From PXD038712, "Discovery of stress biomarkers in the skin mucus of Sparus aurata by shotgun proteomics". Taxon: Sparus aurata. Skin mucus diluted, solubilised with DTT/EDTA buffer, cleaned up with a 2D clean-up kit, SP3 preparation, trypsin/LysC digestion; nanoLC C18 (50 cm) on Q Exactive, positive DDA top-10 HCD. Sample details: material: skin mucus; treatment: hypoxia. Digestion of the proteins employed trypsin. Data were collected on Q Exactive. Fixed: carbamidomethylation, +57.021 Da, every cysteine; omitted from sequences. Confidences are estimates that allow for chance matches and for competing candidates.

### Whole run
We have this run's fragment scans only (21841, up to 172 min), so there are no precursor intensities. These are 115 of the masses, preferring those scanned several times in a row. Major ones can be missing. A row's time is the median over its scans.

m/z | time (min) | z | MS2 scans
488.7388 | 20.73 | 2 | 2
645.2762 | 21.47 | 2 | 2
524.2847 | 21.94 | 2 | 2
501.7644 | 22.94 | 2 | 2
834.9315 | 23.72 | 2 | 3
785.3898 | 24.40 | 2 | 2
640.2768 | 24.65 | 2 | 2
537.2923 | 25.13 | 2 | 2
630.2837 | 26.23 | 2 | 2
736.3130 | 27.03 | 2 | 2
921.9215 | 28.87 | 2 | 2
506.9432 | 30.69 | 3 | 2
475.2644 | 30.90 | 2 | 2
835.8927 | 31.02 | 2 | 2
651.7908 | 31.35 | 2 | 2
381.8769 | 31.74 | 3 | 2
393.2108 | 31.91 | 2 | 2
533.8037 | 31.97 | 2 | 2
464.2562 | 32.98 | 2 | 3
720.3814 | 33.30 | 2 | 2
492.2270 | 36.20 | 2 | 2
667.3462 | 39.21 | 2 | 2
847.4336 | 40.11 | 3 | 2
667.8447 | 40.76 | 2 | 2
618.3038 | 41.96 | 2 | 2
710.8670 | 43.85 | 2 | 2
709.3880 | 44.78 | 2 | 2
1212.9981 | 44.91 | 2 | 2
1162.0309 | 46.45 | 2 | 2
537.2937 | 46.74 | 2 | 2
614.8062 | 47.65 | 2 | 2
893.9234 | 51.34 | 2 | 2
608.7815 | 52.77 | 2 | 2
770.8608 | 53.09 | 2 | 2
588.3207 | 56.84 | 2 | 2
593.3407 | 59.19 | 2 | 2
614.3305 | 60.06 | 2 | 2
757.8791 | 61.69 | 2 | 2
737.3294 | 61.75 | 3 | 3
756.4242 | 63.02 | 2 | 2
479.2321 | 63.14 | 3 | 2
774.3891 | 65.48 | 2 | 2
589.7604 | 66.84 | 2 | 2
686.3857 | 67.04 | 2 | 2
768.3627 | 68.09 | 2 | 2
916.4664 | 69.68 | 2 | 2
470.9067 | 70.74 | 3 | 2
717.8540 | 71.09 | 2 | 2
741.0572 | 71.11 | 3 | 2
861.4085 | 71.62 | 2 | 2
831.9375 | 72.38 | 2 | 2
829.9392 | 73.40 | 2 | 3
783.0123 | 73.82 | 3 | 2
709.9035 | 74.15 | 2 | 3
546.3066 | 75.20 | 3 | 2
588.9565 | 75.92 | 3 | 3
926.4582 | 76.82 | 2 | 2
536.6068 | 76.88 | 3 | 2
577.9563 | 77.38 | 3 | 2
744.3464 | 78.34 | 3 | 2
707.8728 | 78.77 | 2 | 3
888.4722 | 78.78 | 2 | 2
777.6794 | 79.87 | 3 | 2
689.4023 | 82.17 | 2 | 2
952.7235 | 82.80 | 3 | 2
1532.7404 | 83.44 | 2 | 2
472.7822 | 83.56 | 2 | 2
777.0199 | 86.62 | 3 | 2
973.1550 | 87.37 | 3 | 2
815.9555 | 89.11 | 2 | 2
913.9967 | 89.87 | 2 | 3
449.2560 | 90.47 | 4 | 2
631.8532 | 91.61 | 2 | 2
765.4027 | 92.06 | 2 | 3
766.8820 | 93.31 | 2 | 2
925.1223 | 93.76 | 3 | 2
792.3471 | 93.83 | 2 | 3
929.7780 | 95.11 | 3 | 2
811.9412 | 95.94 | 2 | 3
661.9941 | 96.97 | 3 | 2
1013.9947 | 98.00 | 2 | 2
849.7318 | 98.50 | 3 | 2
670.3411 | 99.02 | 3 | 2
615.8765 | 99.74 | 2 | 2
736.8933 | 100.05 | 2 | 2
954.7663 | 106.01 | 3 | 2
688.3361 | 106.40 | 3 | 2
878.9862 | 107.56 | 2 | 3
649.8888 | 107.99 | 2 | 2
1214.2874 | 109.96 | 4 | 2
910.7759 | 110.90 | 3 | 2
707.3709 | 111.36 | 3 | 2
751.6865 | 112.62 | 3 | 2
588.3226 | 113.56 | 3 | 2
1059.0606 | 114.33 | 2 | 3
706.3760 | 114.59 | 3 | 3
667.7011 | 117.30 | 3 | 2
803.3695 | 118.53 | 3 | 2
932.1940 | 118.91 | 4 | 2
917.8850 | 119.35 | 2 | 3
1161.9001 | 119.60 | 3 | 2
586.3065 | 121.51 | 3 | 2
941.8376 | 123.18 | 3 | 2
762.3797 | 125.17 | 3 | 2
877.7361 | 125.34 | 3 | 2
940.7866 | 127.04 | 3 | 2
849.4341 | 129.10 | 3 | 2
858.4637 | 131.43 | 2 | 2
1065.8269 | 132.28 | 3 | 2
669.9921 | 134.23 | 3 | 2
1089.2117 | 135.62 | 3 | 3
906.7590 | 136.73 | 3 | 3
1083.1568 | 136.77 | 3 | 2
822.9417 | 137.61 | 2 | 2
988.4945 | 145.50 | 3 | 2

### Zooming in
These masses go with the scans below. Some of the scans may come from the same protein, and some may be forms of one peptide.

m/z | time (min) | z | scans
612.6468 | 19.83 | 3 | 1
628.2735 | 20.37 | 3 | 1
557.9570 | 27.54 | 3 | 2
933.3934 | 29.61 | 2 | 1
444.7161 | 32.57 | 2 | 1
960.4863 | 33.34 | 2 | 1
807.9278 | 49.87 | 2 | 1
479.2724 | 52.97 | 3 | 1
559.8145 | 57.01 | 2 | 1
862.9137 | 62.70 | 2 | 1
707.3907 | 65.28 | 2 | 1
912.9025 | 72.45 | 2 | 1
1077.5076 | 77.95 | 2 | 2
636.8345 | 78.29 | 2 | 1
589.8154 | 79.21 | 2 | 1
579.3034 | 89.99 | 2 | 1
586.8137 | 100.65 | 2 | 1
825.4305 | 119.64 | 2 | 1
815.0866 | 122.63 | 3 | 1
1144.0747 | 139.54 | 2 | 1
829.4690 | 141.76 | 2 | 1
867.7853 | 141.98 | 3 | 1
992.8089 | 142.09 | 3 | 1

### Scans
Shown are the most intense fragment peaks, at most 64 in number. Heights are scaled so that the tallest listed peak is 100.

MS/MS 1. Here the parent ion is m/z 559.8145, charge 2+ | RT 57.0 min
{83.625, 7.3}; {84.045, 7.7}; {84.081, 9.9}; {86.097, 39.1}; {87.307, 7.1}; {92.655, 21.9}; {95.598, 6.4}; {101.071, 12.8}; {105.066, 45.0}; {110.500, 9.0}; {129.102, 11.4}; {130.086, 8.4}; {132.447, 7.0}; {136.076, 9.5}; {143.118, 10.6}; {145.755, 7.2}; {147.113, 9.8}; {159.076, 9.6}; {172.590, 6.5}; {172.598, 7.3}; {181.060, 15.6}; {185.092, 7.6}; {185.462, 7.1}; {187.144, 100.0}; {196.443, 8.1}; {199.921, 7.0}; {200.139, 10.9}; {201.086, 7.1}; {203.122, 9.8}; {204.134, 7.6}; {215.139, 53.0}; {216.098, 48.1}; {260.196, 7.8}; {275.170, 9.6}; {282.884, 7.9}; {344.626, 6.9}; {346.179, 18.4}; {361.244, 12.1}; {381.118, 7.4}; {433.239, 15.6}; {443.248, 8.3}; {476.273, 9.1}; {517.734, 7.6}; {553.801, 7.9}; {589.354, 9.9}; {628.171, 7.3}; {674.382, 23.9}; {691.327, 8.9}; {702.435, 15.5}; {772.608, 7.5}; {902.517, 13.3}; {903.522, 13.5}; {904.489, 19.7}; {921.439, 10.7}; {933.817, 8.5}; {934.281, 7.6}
Best match: TIMVLGATGAGK
How sure: confident, 99%
Protein: a variant or close relative of NACHT domain-containing protein (A0A671WF72)
Ions assigned: {"187.144": "a2", "215.139": "b2", "86.097": "imm. L/I", "674.382": "y8", "904.489": "y10", "346.179": "b3", "433.239": "y5", "129.102": "y1-H2O", "84.081": "imm. K-NH3", "147.113": "y1", "275.170": "y3", "130.086": "y1-NH3", "204.134": "y2"}

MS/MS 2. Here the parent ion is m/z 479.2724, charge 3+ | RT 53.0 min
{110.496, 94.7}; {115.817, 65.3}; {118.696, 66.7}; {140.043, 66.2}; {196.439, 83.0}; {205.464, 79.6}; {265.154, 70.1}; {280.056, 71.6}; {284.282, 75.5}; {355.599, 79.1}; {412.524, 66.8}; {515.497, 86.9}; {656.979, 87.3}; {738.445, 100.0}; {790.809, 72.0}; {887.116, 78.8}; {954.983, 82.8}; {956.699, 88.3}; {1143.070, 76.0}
Best match: no reliable match

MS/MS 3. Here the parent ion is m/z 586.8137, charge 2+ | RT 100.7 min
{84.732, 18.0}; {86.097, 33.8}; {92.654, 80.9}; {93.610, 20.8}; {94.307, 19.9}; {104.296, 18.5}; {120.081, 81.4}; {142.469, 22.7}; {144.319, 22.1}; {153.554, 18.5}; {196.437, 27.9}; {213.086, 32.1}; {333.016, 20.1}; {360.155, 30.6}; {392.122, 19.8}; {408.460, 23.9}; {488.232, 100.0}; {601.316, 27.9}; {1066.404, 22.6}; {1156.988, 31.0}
Best match: DPFLVLPEDK
How sure: fairly confident, 90%
Protein: Uncharacterized protein (LOC115573999, A0A671WVG5)
Ions assigned: {"488.232": "y4", "120.081": "imm. F", "86.097": "imm. L/I", "213.086": "b2", "360.155": "b3", "601.316": "y5"}

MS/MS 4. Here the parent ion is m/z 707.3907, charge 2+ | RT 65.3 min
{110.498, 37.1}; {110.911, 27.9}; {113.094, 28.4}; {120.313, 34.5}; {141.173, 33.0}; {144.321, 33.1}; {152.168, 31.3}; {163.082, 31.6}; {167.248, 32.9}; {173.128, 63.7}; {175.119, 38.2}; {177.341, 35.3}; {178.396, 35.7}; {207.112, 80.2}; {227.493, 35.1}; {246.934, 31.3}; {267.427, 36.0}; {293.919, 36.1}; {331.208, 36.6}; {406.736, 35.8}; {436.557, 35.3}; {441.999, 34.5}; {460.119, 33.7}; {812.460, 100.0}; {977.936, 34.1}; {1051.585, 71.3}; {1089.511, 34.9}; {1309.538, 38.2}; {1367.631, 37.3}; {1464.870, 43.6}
Best match: no reliable match

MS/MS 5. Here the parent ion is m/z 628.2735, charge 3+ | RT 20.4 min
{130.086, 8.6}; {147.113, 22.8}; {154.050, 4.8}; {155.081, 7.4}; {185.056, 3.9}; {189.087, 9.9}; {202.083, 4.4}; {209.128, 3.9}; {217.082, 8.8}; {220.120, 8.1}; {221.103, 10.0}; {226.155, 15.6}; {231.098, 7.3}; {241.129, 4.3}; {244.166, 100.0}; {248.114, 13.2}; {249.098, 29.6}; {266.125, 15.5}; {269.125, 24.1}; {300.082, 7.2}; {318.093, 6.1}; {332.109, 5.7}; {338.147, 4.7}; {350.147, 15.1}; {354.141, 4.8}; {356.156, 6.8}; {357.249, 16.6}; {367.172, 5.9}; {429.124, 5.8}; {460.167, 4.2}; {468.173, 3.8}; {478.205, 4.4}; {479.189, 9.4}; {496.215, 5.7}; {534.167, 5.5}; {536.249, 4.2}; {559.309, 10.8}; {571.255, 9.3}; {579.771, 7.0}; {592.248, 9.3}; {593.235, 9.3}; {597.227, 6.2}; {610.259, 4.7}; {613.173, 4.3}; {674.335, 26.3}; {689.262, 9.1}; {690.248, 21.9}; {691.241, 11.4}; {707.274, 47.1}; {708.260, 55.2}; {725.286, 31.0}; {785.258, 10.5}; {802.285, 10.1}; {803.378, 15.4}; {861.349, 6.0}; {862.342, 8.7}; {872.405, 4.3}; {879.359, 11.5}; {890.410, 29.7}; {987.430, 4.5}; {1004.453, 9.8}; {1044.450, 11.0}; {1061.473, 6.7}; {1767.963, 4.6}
Best match: QHTENDPGNSEDSDIPK
How sure: confident, 99%
Protein: Thioredoxin-like 1 (TXNL1, A0A671V7N9)
Ions assigned: {"244.166": "y2", "708.260": "b6-NH3", "707.274": "b6-H2O", "725.286": "b6", "890.410": "y8", "249.098": "b2-NH3", "674.335": "y6", "269.125": "internal PGN", "147.113": "y1", "357.249": "y3", "226.155": "y2-H2O", "266.125": "b2", "803.378": "y7", "350.147": "b3-NH3", "248.114": "b2-H2O", "879.359": "b8", "1044.450": "y10-NH3", "559.309": "y5", "189.087": "internal SE-CO", "1004.453": "y9", "479.189": "b4-NH3", "592.248": "b5-H2O", "571.255": "y11-NH3^2+", "593.235": "b5-NH3", "217.082": "internal SE", "130.086": "y1-NH3", "155.081": "internal PG", "231.098": "internal TE", "300.082": "internal DSD-H2O", "579.771": "y11^2+", "356.156": "internal PGNS", "1061.473": "y10", "318.093": "internal DSD", "861.349": "b8-H2O", "367.172": "b3", "332.109": "internal SED", "496.215": "b4", "354.141": "b6-H2O^2+", "610.259": "b5", "987.430": "y9-NH3", "478.205": "b4-H2O", "202.083": "internal NS", "872.405": "y8-H2O", "460.167": "internal TEND"}

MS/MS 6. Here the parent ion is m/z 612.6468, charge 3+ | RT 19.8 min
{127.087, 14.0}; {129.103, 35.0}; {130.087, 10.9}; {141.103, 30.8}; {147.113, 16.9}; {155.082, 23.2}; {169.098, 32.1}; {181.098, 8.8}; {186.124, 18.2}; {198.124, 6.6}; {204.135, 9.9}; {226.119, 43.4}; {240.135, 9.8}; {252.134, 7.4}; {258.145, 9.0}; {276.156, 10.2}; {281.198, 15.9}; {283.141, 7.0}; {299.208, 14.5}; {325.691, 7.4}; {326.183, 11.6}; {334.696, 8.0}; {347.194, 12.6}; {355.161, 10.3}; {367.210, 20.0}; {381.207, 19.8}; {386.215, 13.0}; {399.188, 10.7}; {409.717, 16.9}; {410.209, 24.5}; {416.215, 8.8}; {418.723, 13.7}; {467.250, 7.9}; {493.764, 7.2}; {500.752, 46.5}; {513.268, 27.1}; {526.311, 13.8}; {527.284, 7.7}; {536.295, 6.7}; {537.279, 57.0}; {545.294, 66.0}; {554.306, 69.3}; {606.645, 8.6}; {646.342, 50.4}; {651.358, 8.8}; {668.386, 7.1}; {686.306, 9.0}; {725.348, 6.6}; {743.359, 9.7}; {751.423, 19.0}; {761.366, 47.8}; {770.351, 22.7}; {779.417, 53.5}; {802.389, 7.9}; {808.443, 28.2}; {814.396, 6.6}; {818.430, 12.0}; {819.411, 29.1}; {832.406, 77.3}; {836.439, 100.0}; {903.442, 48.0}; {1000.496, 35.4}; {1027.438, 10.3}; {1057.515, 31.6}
Best match: QTRPAPQGPAADTPTAEK
How sure: confident, 99%
Protein: Zinc finger CCCH-type containing 11A (zc3h11a, A0A671UBU3)
Ions assigned: {"836.439": "b8", "832.406": "y8", "554.306": "b5", "545.294": "y5", "537.279": "b5-NH3", "779.417": "b7", "646.342": "y6", "903.442": "y9", "761.366": "y7", "500.752": "y10^2+", "226.119": "internal PQ", "1000.496": "y10", "129.103": "y1-H2O", "169.098": "internal PA", "1057.515": "y11", "141.103": "internal PA-CO", "819.411": "b8-NH3", "808.443": "a8", "410.209": "b8-NH3^2+", "155.082": "internal GP", "381.207": "b7-H2O^2+", "751.423": "a7", "409.717": "b8-H2O^2+", "147.113": "y1", "127.087": "internal GP-CO", "526.311": "a5", "418.723": "b8^2+", "386.215": "b3", "347.194": "y3", "818.430": "b8-H2O", "326.183": "b6^2+", "130.087": "y1-NH3", "399.188": "internal PTAE", "355.161": "internal PAAD", "276.156": "y2", "240.135": "internal PAA", "743.359": "y7-H2O", "258.145": "y2-H2O", "651.358": "b6", "606.645": "parent-H2O^3+", "467.250": "b9^2+", "527.284": "y5-H2O", "493.764": "b10-H2O^2+", "283.141": "internal PQG", "536.295": "b5-H2O", "814.396": "y8-H2O", "198.124": "internal PQ-CO"}

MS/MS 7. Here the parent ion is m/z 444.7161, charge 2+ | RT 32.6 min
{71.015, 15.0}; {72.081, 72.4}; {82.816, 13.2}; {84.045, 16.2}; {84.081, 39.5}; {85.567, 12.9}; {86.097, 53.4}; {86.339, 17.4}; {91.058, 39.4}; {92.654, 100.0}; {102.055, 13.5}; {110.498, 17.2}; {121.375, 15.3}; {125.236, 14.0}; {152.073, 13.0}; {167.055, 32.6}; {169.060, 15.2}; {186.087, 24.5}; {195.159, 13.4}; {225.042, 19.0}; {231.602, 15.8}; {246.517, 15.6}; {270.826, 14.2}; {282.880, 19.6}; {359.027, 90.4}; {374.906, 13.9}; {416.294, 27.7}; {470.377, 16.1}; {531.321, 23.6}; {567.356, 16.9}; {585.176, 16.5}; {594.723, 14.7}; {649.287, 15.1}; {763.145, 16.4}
Best match: unassigned

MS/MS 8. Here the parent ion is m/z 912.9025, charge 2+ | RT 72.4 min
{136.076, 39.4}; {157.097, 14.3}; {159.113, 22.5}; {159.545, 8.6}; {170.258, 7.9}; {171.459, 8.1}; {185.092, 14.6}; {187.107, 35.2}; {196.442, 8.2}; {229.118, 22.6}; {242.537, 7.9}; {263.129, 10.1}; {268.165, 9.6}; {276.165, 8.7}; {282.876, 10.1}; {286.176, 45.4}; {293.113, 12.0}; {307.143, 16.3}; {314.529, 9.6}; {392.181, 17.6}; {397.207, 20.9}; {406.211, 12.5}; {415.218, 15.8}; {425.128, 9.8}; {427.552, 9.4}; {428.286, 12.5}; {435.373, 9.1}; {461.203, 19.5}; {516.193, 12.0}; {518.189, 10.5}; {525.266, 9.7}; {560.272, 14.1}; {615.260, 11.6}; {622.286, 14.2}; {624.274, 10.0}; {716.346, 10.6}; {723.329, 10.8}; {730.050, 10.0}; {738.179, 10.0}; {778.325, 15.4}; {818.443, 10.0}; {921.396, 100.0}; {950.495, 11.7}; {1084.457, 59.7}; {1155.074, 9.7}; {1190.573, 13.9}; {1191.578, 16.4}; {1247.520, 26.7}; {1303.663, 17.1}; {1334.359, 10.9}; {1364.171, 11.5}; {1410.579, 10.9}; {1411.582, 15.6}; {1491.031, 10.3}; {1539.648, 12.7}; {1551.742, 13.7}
Best match: SVVEYYYPSDSEVCK
How sure: confident, 99%
Protein: Uncharacterized protein (LOC115573999, A0A671WVG5)
Ions assigned: {"921.396": "y8", "1084.457": "y9", "286.176": "b3", "136.076": "imm. Y", "187.107": "b2", "1247.520": "y10", "229.118": "internal VE", "159.113": "a2", "397.207": "b4-H2O", "461.203": "y8^2+", "392.181": "internal VEY", "307.143": "y2", "415.218": "b4", "1411.582": "y11 isotope", "185.092": "internal PS", "157.097": "internal PS-CO", "622.286": "y5", "560.272": "b5-H2O", "406.211": "y3", "516.193": "internal PSDSE", "293.113": "internal EY", "615.260": "y10-H2O^2+", "1410.579": "y11", "723.329": "b6-H2O", "268.165": "b3-H2O"}

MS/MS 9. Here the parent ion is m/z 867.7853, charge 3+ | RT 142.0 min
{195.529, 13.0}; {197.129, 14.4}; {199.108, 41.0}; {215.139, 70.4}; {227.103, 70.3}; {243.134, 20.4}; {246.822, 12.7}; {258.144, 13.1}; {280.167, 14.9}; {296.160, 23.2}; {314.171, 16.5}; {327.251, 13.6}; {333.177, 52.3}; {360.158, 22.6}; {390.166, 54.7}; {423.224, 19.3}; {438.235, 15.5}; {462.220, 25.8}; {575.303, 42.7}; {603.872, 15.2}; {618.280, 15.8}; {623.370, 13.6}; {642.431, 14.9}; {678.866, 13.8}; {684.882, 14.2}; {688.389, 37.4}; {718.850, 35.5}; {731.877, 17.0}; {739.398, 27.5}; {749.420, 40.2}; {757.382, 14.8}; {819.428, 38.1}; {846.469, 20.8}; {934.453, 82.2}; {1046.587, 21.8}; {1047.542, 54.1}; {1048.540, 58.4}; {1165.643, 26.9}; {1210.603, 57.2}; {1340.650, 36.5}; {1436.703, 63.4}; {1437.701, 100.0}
Best match: EIALKPDPLSTPEYIDMLIEGEK
How sure: confident, 99%
Protein: a variant or close relative of NACHT domain-containing protein (A0A671WF72)
Ions assigned: {"1437.701": "y12 isotope", "934.453": "y8", "215.139": "a2", "227.103": "internal PE", "1436.703": "y12", "1048.540": "y9 isotope", "1210.603": "y10", "390.166": "internal PEY", "1047.542": "y9", "333.177": "y3", "575.303": "y5", "199.108": "internal TP", "749.420": "b7-H2O", "819.428": "y7", "688.389": "y6", "718.850": "y12^2+", "1165.643": "b11", "462.220": "y4", "296.160": "b3-H2O", "360.158": "internal IDM", "1046.587": "b10-H2O", "846.469": "b8-H2O", "243.134": "b2", "423.224": "internal PDPL", "314.171": "b3", "618.280": "internal PEYID", "438.235": "internal KPDP", "258.144": "y2-H2O"}

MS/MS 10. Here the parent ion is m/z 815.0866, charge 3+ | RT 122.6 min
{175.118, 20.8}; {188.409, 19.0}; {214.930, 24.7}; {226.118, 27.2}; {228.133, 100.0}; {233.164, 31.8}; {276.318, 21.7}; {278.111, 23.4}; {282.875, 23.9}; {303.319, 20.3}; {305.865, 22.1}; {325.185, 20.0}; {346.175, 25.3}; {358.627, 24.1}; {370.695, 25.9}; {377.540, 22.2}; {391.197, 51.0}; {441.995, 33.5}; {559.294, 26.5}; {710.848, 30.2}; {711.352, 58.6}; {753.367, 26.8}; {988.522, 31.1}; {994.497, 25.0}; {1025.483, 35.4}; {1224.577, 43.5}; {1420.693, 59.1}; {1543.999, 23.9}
Best match: INYLTFIGTPVQATNMNDFKR
How sure: fairly confident, 90%
Protein: Thioredoxin-like 1 (TXNL1, A0A671V7N9)
Ions assigned: {"228.133": "b2", "1420.693": "y12", "391.197": "b3", "1224.577": "y10", "1025.483": "y8", "710.848": "y12^2+", "175.118": "y1", "325.185": "internal PVQ"}

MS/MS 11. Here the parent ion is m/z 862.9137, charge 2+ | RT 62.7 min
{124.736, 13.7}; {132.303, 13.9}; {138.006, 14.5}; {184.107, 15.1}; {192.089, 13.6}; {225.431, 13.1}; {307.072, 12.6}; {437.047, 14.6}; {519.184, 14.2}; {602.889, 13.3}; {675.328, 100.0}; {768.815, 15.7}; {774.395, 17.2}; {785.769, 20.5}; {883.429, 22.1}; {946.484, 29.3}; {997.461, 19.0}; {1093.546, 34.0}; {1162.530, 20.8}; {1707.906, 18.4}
Best match: ALTGCEFATVPNETSK
How sure: fairly confident, 90%
Protein: Mucin-5AC-like (LOC115574765, A0A671YMJ9)
Ions assigned: {"675.328": "y6", "1093.546": "y10", "946.484": "y9", "774.395": "y7"}

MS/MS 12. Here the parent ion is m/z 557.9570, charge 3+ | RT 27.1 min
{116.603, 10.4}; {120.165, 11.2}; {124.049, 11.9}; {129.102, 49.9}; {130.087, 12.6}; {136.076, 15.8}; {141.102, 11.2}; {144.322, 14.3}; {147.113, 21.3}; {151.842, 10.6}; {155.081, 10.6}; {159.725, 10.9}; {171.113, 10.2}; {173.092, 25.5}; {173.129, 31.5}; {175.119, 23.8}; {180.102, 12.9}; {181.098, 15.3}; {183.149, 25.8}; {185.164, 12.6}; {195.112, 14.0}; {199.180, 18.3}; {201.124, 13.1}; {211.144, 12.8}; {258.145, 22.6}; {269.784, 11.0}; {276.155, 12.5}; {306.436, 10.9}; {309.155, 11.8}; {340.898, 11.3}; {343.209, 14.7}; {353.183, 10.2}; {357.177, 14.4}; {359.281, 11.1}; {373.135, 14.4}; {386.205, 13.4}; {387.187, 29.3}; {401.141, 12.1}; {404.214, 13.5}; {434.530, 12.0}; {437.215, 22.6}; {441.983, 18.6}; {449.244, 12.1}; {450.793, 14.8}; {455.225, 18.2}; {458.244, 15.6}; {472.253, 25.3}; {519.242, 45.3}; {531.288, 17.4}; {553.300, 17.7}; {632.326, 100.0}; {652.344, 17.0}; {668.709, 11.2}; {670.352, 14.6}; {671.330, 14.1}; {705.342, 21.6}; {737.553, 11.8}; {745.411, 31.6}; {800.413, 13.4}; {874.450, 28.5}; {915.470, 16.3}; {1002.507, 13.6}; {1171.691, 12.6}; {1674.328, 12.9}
Best match: KNTQPTQEIIDQEK
How sure: confident, 99%
Protein: Thymosin beta (tmsb1, A0A671W855)
Ions assigned: {"632.326": "y5", "129.102": "y1-H2O", "519.242": "y4", "745.411": "y6", "387.187": "y3-NH3", "874.450": "y7", "472.253": "b4", "258.145": "y2-H2O", "147.113": "y1", "455.225": "b4-NH3", "652.344": "b6-H2O", "670.352": "b6", "357.177": "internal IDQ", "373.135": "internal DQE", "1002.507": "y8", "404.214": "y3", "386.205": "y3-H2O", "130.087": "y1-NH3", "276.155": "y2"}

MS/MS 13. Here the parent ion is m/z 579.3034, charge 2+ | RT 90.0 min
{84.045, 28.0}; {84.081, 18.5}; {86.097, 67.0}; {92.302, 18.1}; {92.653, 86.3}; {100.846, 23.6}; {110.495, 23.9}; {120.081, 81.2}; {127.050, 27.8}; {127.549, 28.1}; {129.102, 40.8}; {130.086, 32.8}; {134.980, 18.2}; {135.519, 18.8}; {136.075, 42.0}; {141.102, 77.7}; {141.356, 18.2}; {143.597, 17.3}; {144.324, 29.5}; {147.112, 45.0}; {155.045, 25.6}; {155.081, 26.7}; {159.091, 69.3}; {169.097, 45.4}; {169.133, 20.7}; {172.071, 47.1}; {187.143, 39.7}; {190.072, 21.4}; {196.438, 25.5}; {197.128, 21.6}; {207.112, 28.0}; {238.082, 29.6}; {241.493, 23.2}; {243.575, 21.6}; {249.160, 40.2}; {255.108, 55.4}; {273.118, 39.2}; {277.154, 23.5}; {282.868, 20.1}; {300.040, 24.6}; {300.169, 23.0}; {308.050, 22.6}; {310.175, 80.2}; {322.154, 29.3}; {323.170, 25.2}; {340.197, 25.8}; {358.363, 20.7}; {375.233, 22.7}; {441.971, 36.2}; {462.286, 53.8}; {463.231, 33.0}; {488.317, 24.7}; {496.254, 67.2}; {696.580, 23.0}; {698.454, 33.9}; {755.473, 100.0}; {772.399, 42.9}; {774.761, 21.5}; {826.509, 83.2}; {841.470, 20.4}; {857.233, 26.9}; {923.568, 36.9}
Best match: no peptide assigned

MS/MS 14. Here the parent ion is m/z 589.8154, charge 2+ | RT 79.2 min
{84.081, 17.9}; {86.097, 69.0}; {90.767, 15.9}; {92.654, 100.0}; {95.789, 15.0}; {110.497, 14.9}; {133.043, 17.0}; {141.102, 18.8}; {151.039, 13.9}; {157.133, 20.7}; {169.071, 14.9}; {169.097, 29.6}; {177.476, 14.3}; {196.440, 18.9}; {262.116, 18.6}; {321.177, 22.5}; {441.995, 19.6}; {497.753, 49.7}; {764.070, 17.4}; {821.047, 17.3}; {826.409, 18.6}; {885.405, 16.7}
Best match: IAPAFNMLSSK
How sure: fairly confident, 90%
Protein: Thioredoxin-like 1 (TXNL1, A0A671V7N9)
Ions assigned: {"86.097": "imm. L/I", "497.753": "y9^2+", "321.177": "y3", "157.133": "a2", "826.409": "y7", "84.081": "imm. K-NH3"}

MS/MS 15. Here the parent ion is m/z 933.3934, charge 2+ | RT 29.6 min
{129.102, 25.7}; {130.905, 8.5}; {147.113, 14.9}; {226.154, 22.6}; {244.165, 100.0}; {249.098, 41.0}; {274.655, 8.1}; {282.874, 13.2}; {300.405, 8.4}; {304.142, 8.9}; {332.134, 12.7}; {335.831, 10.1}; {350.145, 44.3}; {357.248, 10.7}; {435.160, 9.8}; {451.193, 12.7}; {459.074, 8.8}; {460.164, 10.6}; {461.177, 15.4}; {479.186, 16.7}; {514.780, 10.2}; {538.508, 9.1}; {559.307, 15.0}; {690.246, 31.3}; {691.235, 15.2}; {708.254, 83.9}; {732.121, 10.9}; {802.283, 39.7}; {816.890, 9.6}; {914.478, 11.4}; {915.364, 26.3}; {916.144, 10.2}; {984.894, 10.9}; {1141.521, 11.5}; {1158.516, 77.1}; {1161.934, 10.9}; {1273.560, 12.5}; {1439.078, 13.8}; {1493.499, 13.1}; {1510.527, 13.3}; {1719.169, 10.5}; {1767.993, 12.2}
Compared with scan 5, this peptide measures about 17.03 Da lighter. Recurring here: that scan's y1, y2, y3 and y5. Moved by the same mass: scan 5's b2 to 249.098, b3 to 350.145, b4 to 479.186, b6 to 708.254.
Best match: [-17.0265]-QHTENDPGNSEDSDIPK
How sure: confident, 99%
Protein: Thioredoxin-like 1 (TXNL1, A0A671V7N9)
Ions assigned: {"244.165": "y2", "708.254": "b6", "1158.516": "y11", "350.145": "b3", "249.098": "b2", "690.246": "b6-H2O", "129.102": "y1-H2O", "226.154": "y2-H2O", "479.186": "b4", "461.177": "b4-H2O", "691.235": "b6-NH3", "559.307": "y5", "147.113": "y1", "451.193": "a4", "332.134": "b3-H2O", "1273.560": "y12", "357.248": "y3", "460.164": "internal TEND"}

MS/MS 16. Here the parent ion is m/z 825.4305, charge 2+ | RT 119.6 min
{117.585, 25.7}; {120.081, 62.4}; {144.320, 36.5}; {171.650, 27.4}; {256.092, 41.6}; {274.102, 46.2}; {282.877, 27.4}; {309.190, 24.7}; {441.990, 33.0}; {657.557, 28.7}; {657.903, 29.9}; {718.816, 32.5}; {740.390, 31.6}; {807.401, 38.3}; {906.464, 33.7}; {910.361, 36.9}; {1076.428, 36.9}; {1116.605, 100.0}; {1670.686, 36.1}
Best match: ADSLFPIVSAASICAK
How sure: fairly confident, 90%
Protein: Ribonuclease (RNASEH2A, A0A671YHT2)
Ions assigned: {"1116.605": "y11", "120.081": "imm. F", "274.102": "b3", "256.092": "b3-H2O", "807.401": "y8", "906.464": "y9"}

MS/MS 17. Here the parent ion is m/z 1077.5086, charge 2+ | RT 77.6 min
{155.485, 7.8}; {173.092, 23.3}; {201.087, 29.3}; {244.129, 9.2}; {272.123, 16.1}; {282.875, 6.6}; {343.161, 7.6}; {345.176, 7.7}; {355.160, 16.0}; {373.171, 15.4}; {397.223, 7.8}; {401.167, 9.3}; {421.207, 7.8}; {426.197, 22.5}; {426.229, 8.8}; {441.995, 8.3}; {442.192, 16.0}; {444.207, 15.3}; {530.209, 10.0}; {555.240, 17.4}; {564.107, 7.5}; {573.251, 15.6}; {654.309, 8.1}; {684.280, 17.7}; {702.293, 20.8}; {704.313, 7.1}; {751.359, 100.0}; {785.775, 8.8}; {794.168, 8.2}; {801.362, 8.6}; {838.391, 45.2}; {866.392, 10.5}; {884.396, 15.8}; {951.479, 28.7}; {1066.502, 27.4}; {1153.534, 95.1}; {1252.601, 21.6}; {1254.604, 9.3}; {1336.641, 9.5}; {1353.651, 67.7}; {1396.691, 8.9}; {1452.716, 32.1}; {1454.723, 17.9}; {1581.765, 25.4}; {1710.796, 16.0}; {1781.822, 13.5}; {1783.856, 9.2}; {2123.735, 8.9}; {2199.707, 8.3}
Best match: TAAEAEEVTVSDLSPNTEYK
How sure: confident, 99%
Protein: NACHT domain-containing protein (A0A671WF72)
Ions assigned: {"751.359": "y6", "1153.534": "y10", "1353.651": "y12", "838.391": "y7", "1452.716": "y13", "201.087": "internal AE", "951.479": "y8", "1066.502": "y9", "1581.765": "y14", "173.092": "b2", "426.197": "b5-H2O", "1252.601": "y11", "702.293": "b7", "684.280": "b7-H2O", "555.240": "b6-H2O", "272.123": "internal AAE", "1710.796": "y15", "355.160": "b4-H2O", "442.192": "internal PNTE", "884.396": "b9-H2O", "573.251": "b6", "373.171": "b4", "444.207": "b5", "401.167": "internal AEAE", "244.129": "b3", "801.362": "b8", "654.309": "y5", "421.207": "y3-H2O", "345.176": "a4", "343.161": "internal AAEA"}

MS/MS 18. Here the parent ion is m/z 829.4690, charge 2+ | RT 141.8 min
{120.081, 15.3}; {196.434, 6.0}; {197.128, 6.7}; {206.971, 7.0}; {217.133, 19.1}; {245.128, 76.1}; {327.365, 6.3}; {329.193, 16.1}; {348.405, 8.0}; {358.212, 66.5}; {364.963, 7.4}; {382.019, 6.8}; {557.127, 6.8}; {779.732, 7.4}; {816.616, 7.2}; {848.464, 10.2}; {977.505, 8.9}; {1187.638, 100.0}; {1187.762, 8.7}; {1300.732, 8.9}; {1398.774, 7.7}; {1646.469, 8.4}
Best match: PFLLPIEGVYSIPGR
How sure: fairly confident, 90%
Protein: Elongation factor Tu (TUFM, A0A671VS84)
Ions assigned: {"1187.638": "y11", "245.128": "b2", "358.212": "b3", "217.133": "a2", "329.193": "y3", "120.081": "imm. F", "848.464": "y8", "1300.732": "y12", "977.505": "y9"}

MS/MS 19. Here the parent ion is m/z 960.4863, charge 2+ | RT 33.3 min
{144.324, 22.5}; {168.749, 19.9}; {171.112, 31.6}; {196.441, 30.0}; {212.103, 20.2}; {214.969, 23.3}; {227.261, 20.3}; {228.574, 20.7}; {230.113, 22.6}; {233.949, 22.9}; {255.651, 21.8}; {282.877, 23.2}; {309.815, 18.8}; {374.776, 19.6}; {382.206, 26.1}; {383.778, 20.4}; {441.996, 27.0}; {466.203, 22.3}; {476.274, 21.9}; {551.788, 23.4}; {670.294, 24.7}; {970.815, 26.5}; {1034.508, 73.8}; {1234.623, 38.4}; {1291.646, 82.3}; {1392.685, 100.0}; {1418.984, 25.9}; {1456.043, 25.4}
Best match: GLQTQTGSISQTNQETVK
How sure: fairly confident, 90%
Protein: a variant or close relative of NACHT domain-containing protein (A0A671WF72)
Ions assigned: {"1392.685": "y13", "1291.646": "y12", "1034.508": "y9", "1234.623": "y11", "171.112": "b2", "382.206": "b4-H2O", "230.113": "internal QT", "476.274": "y4", "212.103": "internal QT-H2O"}

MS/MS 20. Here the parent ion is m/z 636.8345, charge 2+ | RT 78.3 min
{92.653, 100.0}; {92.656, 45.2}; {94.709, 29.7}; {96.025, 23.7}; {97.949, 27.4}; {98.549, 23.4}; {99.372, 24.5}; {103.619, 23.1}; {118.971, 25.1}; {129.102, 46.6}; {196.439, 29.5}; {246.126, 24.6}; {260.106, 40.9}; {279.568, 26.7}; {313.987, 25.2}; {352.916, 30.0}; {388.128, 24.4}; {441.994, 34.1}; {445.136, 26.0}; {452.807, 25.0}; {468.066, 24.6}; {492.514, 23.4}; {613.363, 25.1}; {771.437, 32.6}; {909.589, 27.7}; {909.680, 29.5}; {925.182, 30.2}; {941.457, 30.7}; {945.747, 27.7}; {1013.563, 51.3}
Best match: VCLESAVELPR
How sure: fairly confident, 90%
Protein: BRCA1/BRCA2-containing complex subunit 3 (BRCC3, A0A671VMT1)
Ions assigned: {"1013.563": "y9", "260.106": "b2", "771.437": "y7", "613.363": "y5"}

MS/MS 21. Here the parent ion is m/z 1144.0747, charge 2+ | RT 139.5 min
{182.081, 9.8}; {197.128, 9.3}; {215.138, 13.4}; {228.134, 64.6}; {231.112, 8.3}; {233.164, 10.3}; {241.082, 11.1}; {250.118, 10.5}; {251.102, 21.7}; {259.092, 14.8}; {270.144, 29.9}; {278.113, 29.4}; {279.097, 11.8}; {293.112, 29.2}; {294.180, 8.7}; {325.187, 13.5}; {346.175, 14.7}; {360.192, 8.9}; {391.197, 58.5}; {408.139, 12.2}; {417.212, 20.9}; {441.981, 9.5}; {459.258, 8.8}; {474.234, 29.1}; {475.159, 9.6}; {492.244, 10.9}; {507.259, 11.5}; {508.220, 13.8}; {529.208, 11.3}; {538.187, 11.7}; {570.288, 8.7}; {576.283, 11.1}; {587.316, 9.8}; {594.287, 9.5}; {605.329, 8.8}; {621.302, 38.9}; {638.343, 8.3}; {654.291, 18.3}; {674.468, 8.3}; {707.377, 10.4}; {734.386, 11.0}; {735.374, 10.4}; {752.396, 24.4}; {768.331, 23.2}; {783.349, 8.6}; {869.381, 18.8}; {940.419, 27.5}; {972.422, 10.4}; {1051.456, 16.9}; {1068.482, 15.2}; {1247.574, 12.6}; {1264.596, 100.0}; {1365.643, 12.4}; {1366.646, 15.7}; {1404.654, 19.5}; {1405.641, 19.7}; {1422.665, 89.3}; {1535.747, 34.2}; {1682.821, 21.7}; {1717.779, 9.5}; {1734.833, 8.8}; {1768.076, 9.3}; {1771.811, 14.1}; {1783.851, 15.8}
Compared with scan 10, the neutral mass is about 156.10 Da lighter. Recurring here: scan 10's b2 and b3. Moved by the same mass: that scan's y8 to 869.381 (y7 here), y10 to 1068.482 (y9 here), y12 to 1264.596 (y11 here).
Best match: INYLTFIGTPVQATNMNDFK
How sure: confident, 99%
Protein: Thioredoxin-like 1 (TXNL1, A0A671V7N9)
Ions assigned: {"1264.596": "y11", "1422.665": "y13", "228.134": "b2", "391.197": "b3", "1535.747": "y14", "278.113": "internal NY", "940.419": "y8", "752.396": "b6", "768.331": "y6", "1682.821": "y15", "1405.641": "y13-NH3", "1404.654": "y13-H2O", "869.381": "y7", "654.291": "y5", "1051.456": "y9-NH3", "1783.851": "y16", "1366.646": "y12 isotope", "1068.482": "y9", "325.187": "internal PVQ", "215.138": "internal LT", "1247.574": "y11-NH3", "1365.643": "y12", "734.386": "b6-H2O", "492.244": "internal NYLT", "250.118": "internal NY-CO", "735.374": "b6-NH3", "587.316": "b5-H2O", "475.159": "internal NMND", "197.128": "internal PV", "605.329": "b5", "294.180": "y2"}

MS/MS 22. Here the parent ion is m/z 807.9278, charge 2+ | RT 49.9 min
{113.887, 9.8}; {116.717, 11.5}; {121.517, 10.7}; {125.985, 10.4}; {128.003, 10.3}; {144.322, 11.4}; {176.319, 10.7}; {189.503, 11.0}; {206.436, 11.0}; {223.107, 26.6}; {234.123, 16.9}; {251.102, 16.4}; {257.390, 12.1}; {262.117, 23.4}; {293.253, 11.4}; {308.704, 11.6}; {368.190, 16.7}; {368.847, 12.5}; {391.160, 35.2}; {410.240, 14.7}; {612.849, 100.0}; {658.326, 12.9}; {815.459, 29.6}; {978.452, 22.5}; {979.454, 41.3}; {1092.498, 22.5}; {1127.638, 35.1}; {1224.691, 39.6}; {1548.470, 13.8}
Best match: NFEPPSKPETLTVR
How sure: fairly confident, 90%
Protein: NACHT domain-containing protein (A0A671WF72)
Ions assigned: {"612.849": "y11^2+", "1224.691": "y11", "391.160": "b3", "1127.638": "y10", "815.459": "y7", "262.117": "b2", "234.123": "a2", "410.240": "internal PPSK"}

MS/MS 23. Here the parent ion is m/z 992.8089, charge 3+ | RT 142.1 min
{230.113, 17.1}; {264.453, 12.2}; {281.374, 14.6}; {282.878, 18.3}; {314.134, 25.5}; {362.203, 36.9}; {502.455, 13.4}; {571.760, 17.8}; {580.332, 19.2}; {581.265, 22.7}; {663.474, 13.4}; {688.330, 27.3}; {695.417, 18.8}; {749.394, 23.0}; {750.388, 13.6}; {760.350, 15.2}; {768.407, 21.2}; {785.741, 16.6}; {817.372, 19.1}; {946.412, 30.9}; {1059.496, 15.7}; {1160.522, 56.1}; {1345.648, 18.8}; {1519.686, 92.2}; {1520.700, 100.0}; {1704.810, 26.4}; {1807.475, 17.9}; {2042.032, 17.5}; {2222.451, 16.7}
Best match: QTHVTSLYDDIALPDTFLEEYYSQK
How sure: fairly confident, 90%
Protein: Uncharacterized LOC115591284 (LOC115591284, A0A671UTC1)
Ions assigned: {"1520.700": "y12 isotope", "1519.686": "y12", "1160.522": "b10", "362.203": "y3", "946.412": "y7", "688.330": "y5", "314.134": "internal PDT", "749.394": "b7-H2O", "817.372": "y6", "571.760": "b10-H2O^2+", "230.113": "b2", "1059.496": "y8", "760.350": "y12^2+"}

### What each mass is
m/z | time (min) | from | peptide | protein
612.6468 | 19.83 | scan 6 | QTRPAPQGPAADTPTAEK | zc3h11a
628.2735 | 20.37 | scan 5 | QHTENDPGNSEDSDIPK | TXNL1
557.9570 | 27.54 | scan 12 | KNTQPTQEIIDQEK | tmsb1
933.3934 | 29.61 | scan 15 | [-17.0265]-QHTENDPGNSEDSDIPK | TXNL1
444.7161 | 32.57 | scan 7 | no label | -
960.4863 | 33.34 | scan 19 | GLQTQTGSISQTNQETVK | a variant or close relative of NACHT domain-containing protein (A0A671WF72)
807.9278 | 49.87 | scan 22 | NFEPPSKPETLTVR | NACHT domain-containing protein (A0A671WF72)
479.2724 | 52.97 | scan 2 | no label | -
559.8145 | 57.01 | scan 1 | TIMVLGATGAGK | a variant or close relative of NACHT domain-containing protein (A0A671WF72)
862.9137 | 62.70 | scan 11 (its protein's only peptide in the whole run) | ALTGCEFATVPNETSK | Mucin-5AC-like (A0A671YMJ9) (rests on one peptide)
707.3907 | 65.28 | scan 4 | no label | -
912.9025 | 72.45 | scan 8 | SVVEYYYPSDSEVCK | Uncharacterized protein (A0A671WVG5)
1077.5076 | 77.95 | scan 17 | TAAEAEEVTVSDLSPNTEYK | NACHT domain-containing protein (A0A671WF72)
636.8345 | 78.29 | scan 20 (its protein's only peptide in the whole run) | VCLESAVELPR | BRCC3 (rests on one peptide)
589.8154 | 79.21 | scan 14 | IAPAFNMLSSK | TXNL1
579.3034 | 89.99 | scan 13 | no label | -
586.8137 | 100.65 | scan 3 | DPFLVLPEDK | Uncharacterized protein (A0A671WVG5)
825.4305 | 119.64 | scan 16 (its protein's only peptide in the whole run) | ADSLFPIVSAASICAK | RNASEH2A (rests on one peptide)
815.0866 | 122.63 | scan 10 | INYLTFIGTPVQATNMNDFKR | TXNL1
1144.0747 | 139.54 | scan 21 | INYLTFIGTPVQATNMNDFK | TXNL1
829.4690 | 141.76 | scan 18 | PFLLPIEGVYSIPGR | TUFM
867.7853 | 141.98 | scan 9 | EIALKPDPLSTPEYIDMLIEGEK | a variant or close relative of NACHT domain-containing protein (A0A671WF72)
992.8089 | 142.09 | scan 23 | QTHVTSLYDDIALPDTFLEEYYSQK | Uncharacterized LOC115591284 (A0A671UTC1)

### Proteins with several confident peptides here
- Scans 1, 9, 17, 19 and 22: 5 peptides of NACHT domain-containing protein (A0A671WF72) or of its close relatives.
- Scans 3 and 8: 2 peptides of Uncharacterized protein (LOC115573999, A0A671WVG5). These scans cover residues 128-137 and 510-524 of its 695 residues.
- Scans 5, 10, 14, 15 and 21: 4 peptides of Thioredoxin-like 1 (TXNL1, A0A671V7N9). These scans cover residues 40-50, 105-121 and 260-280 of its 337 residues.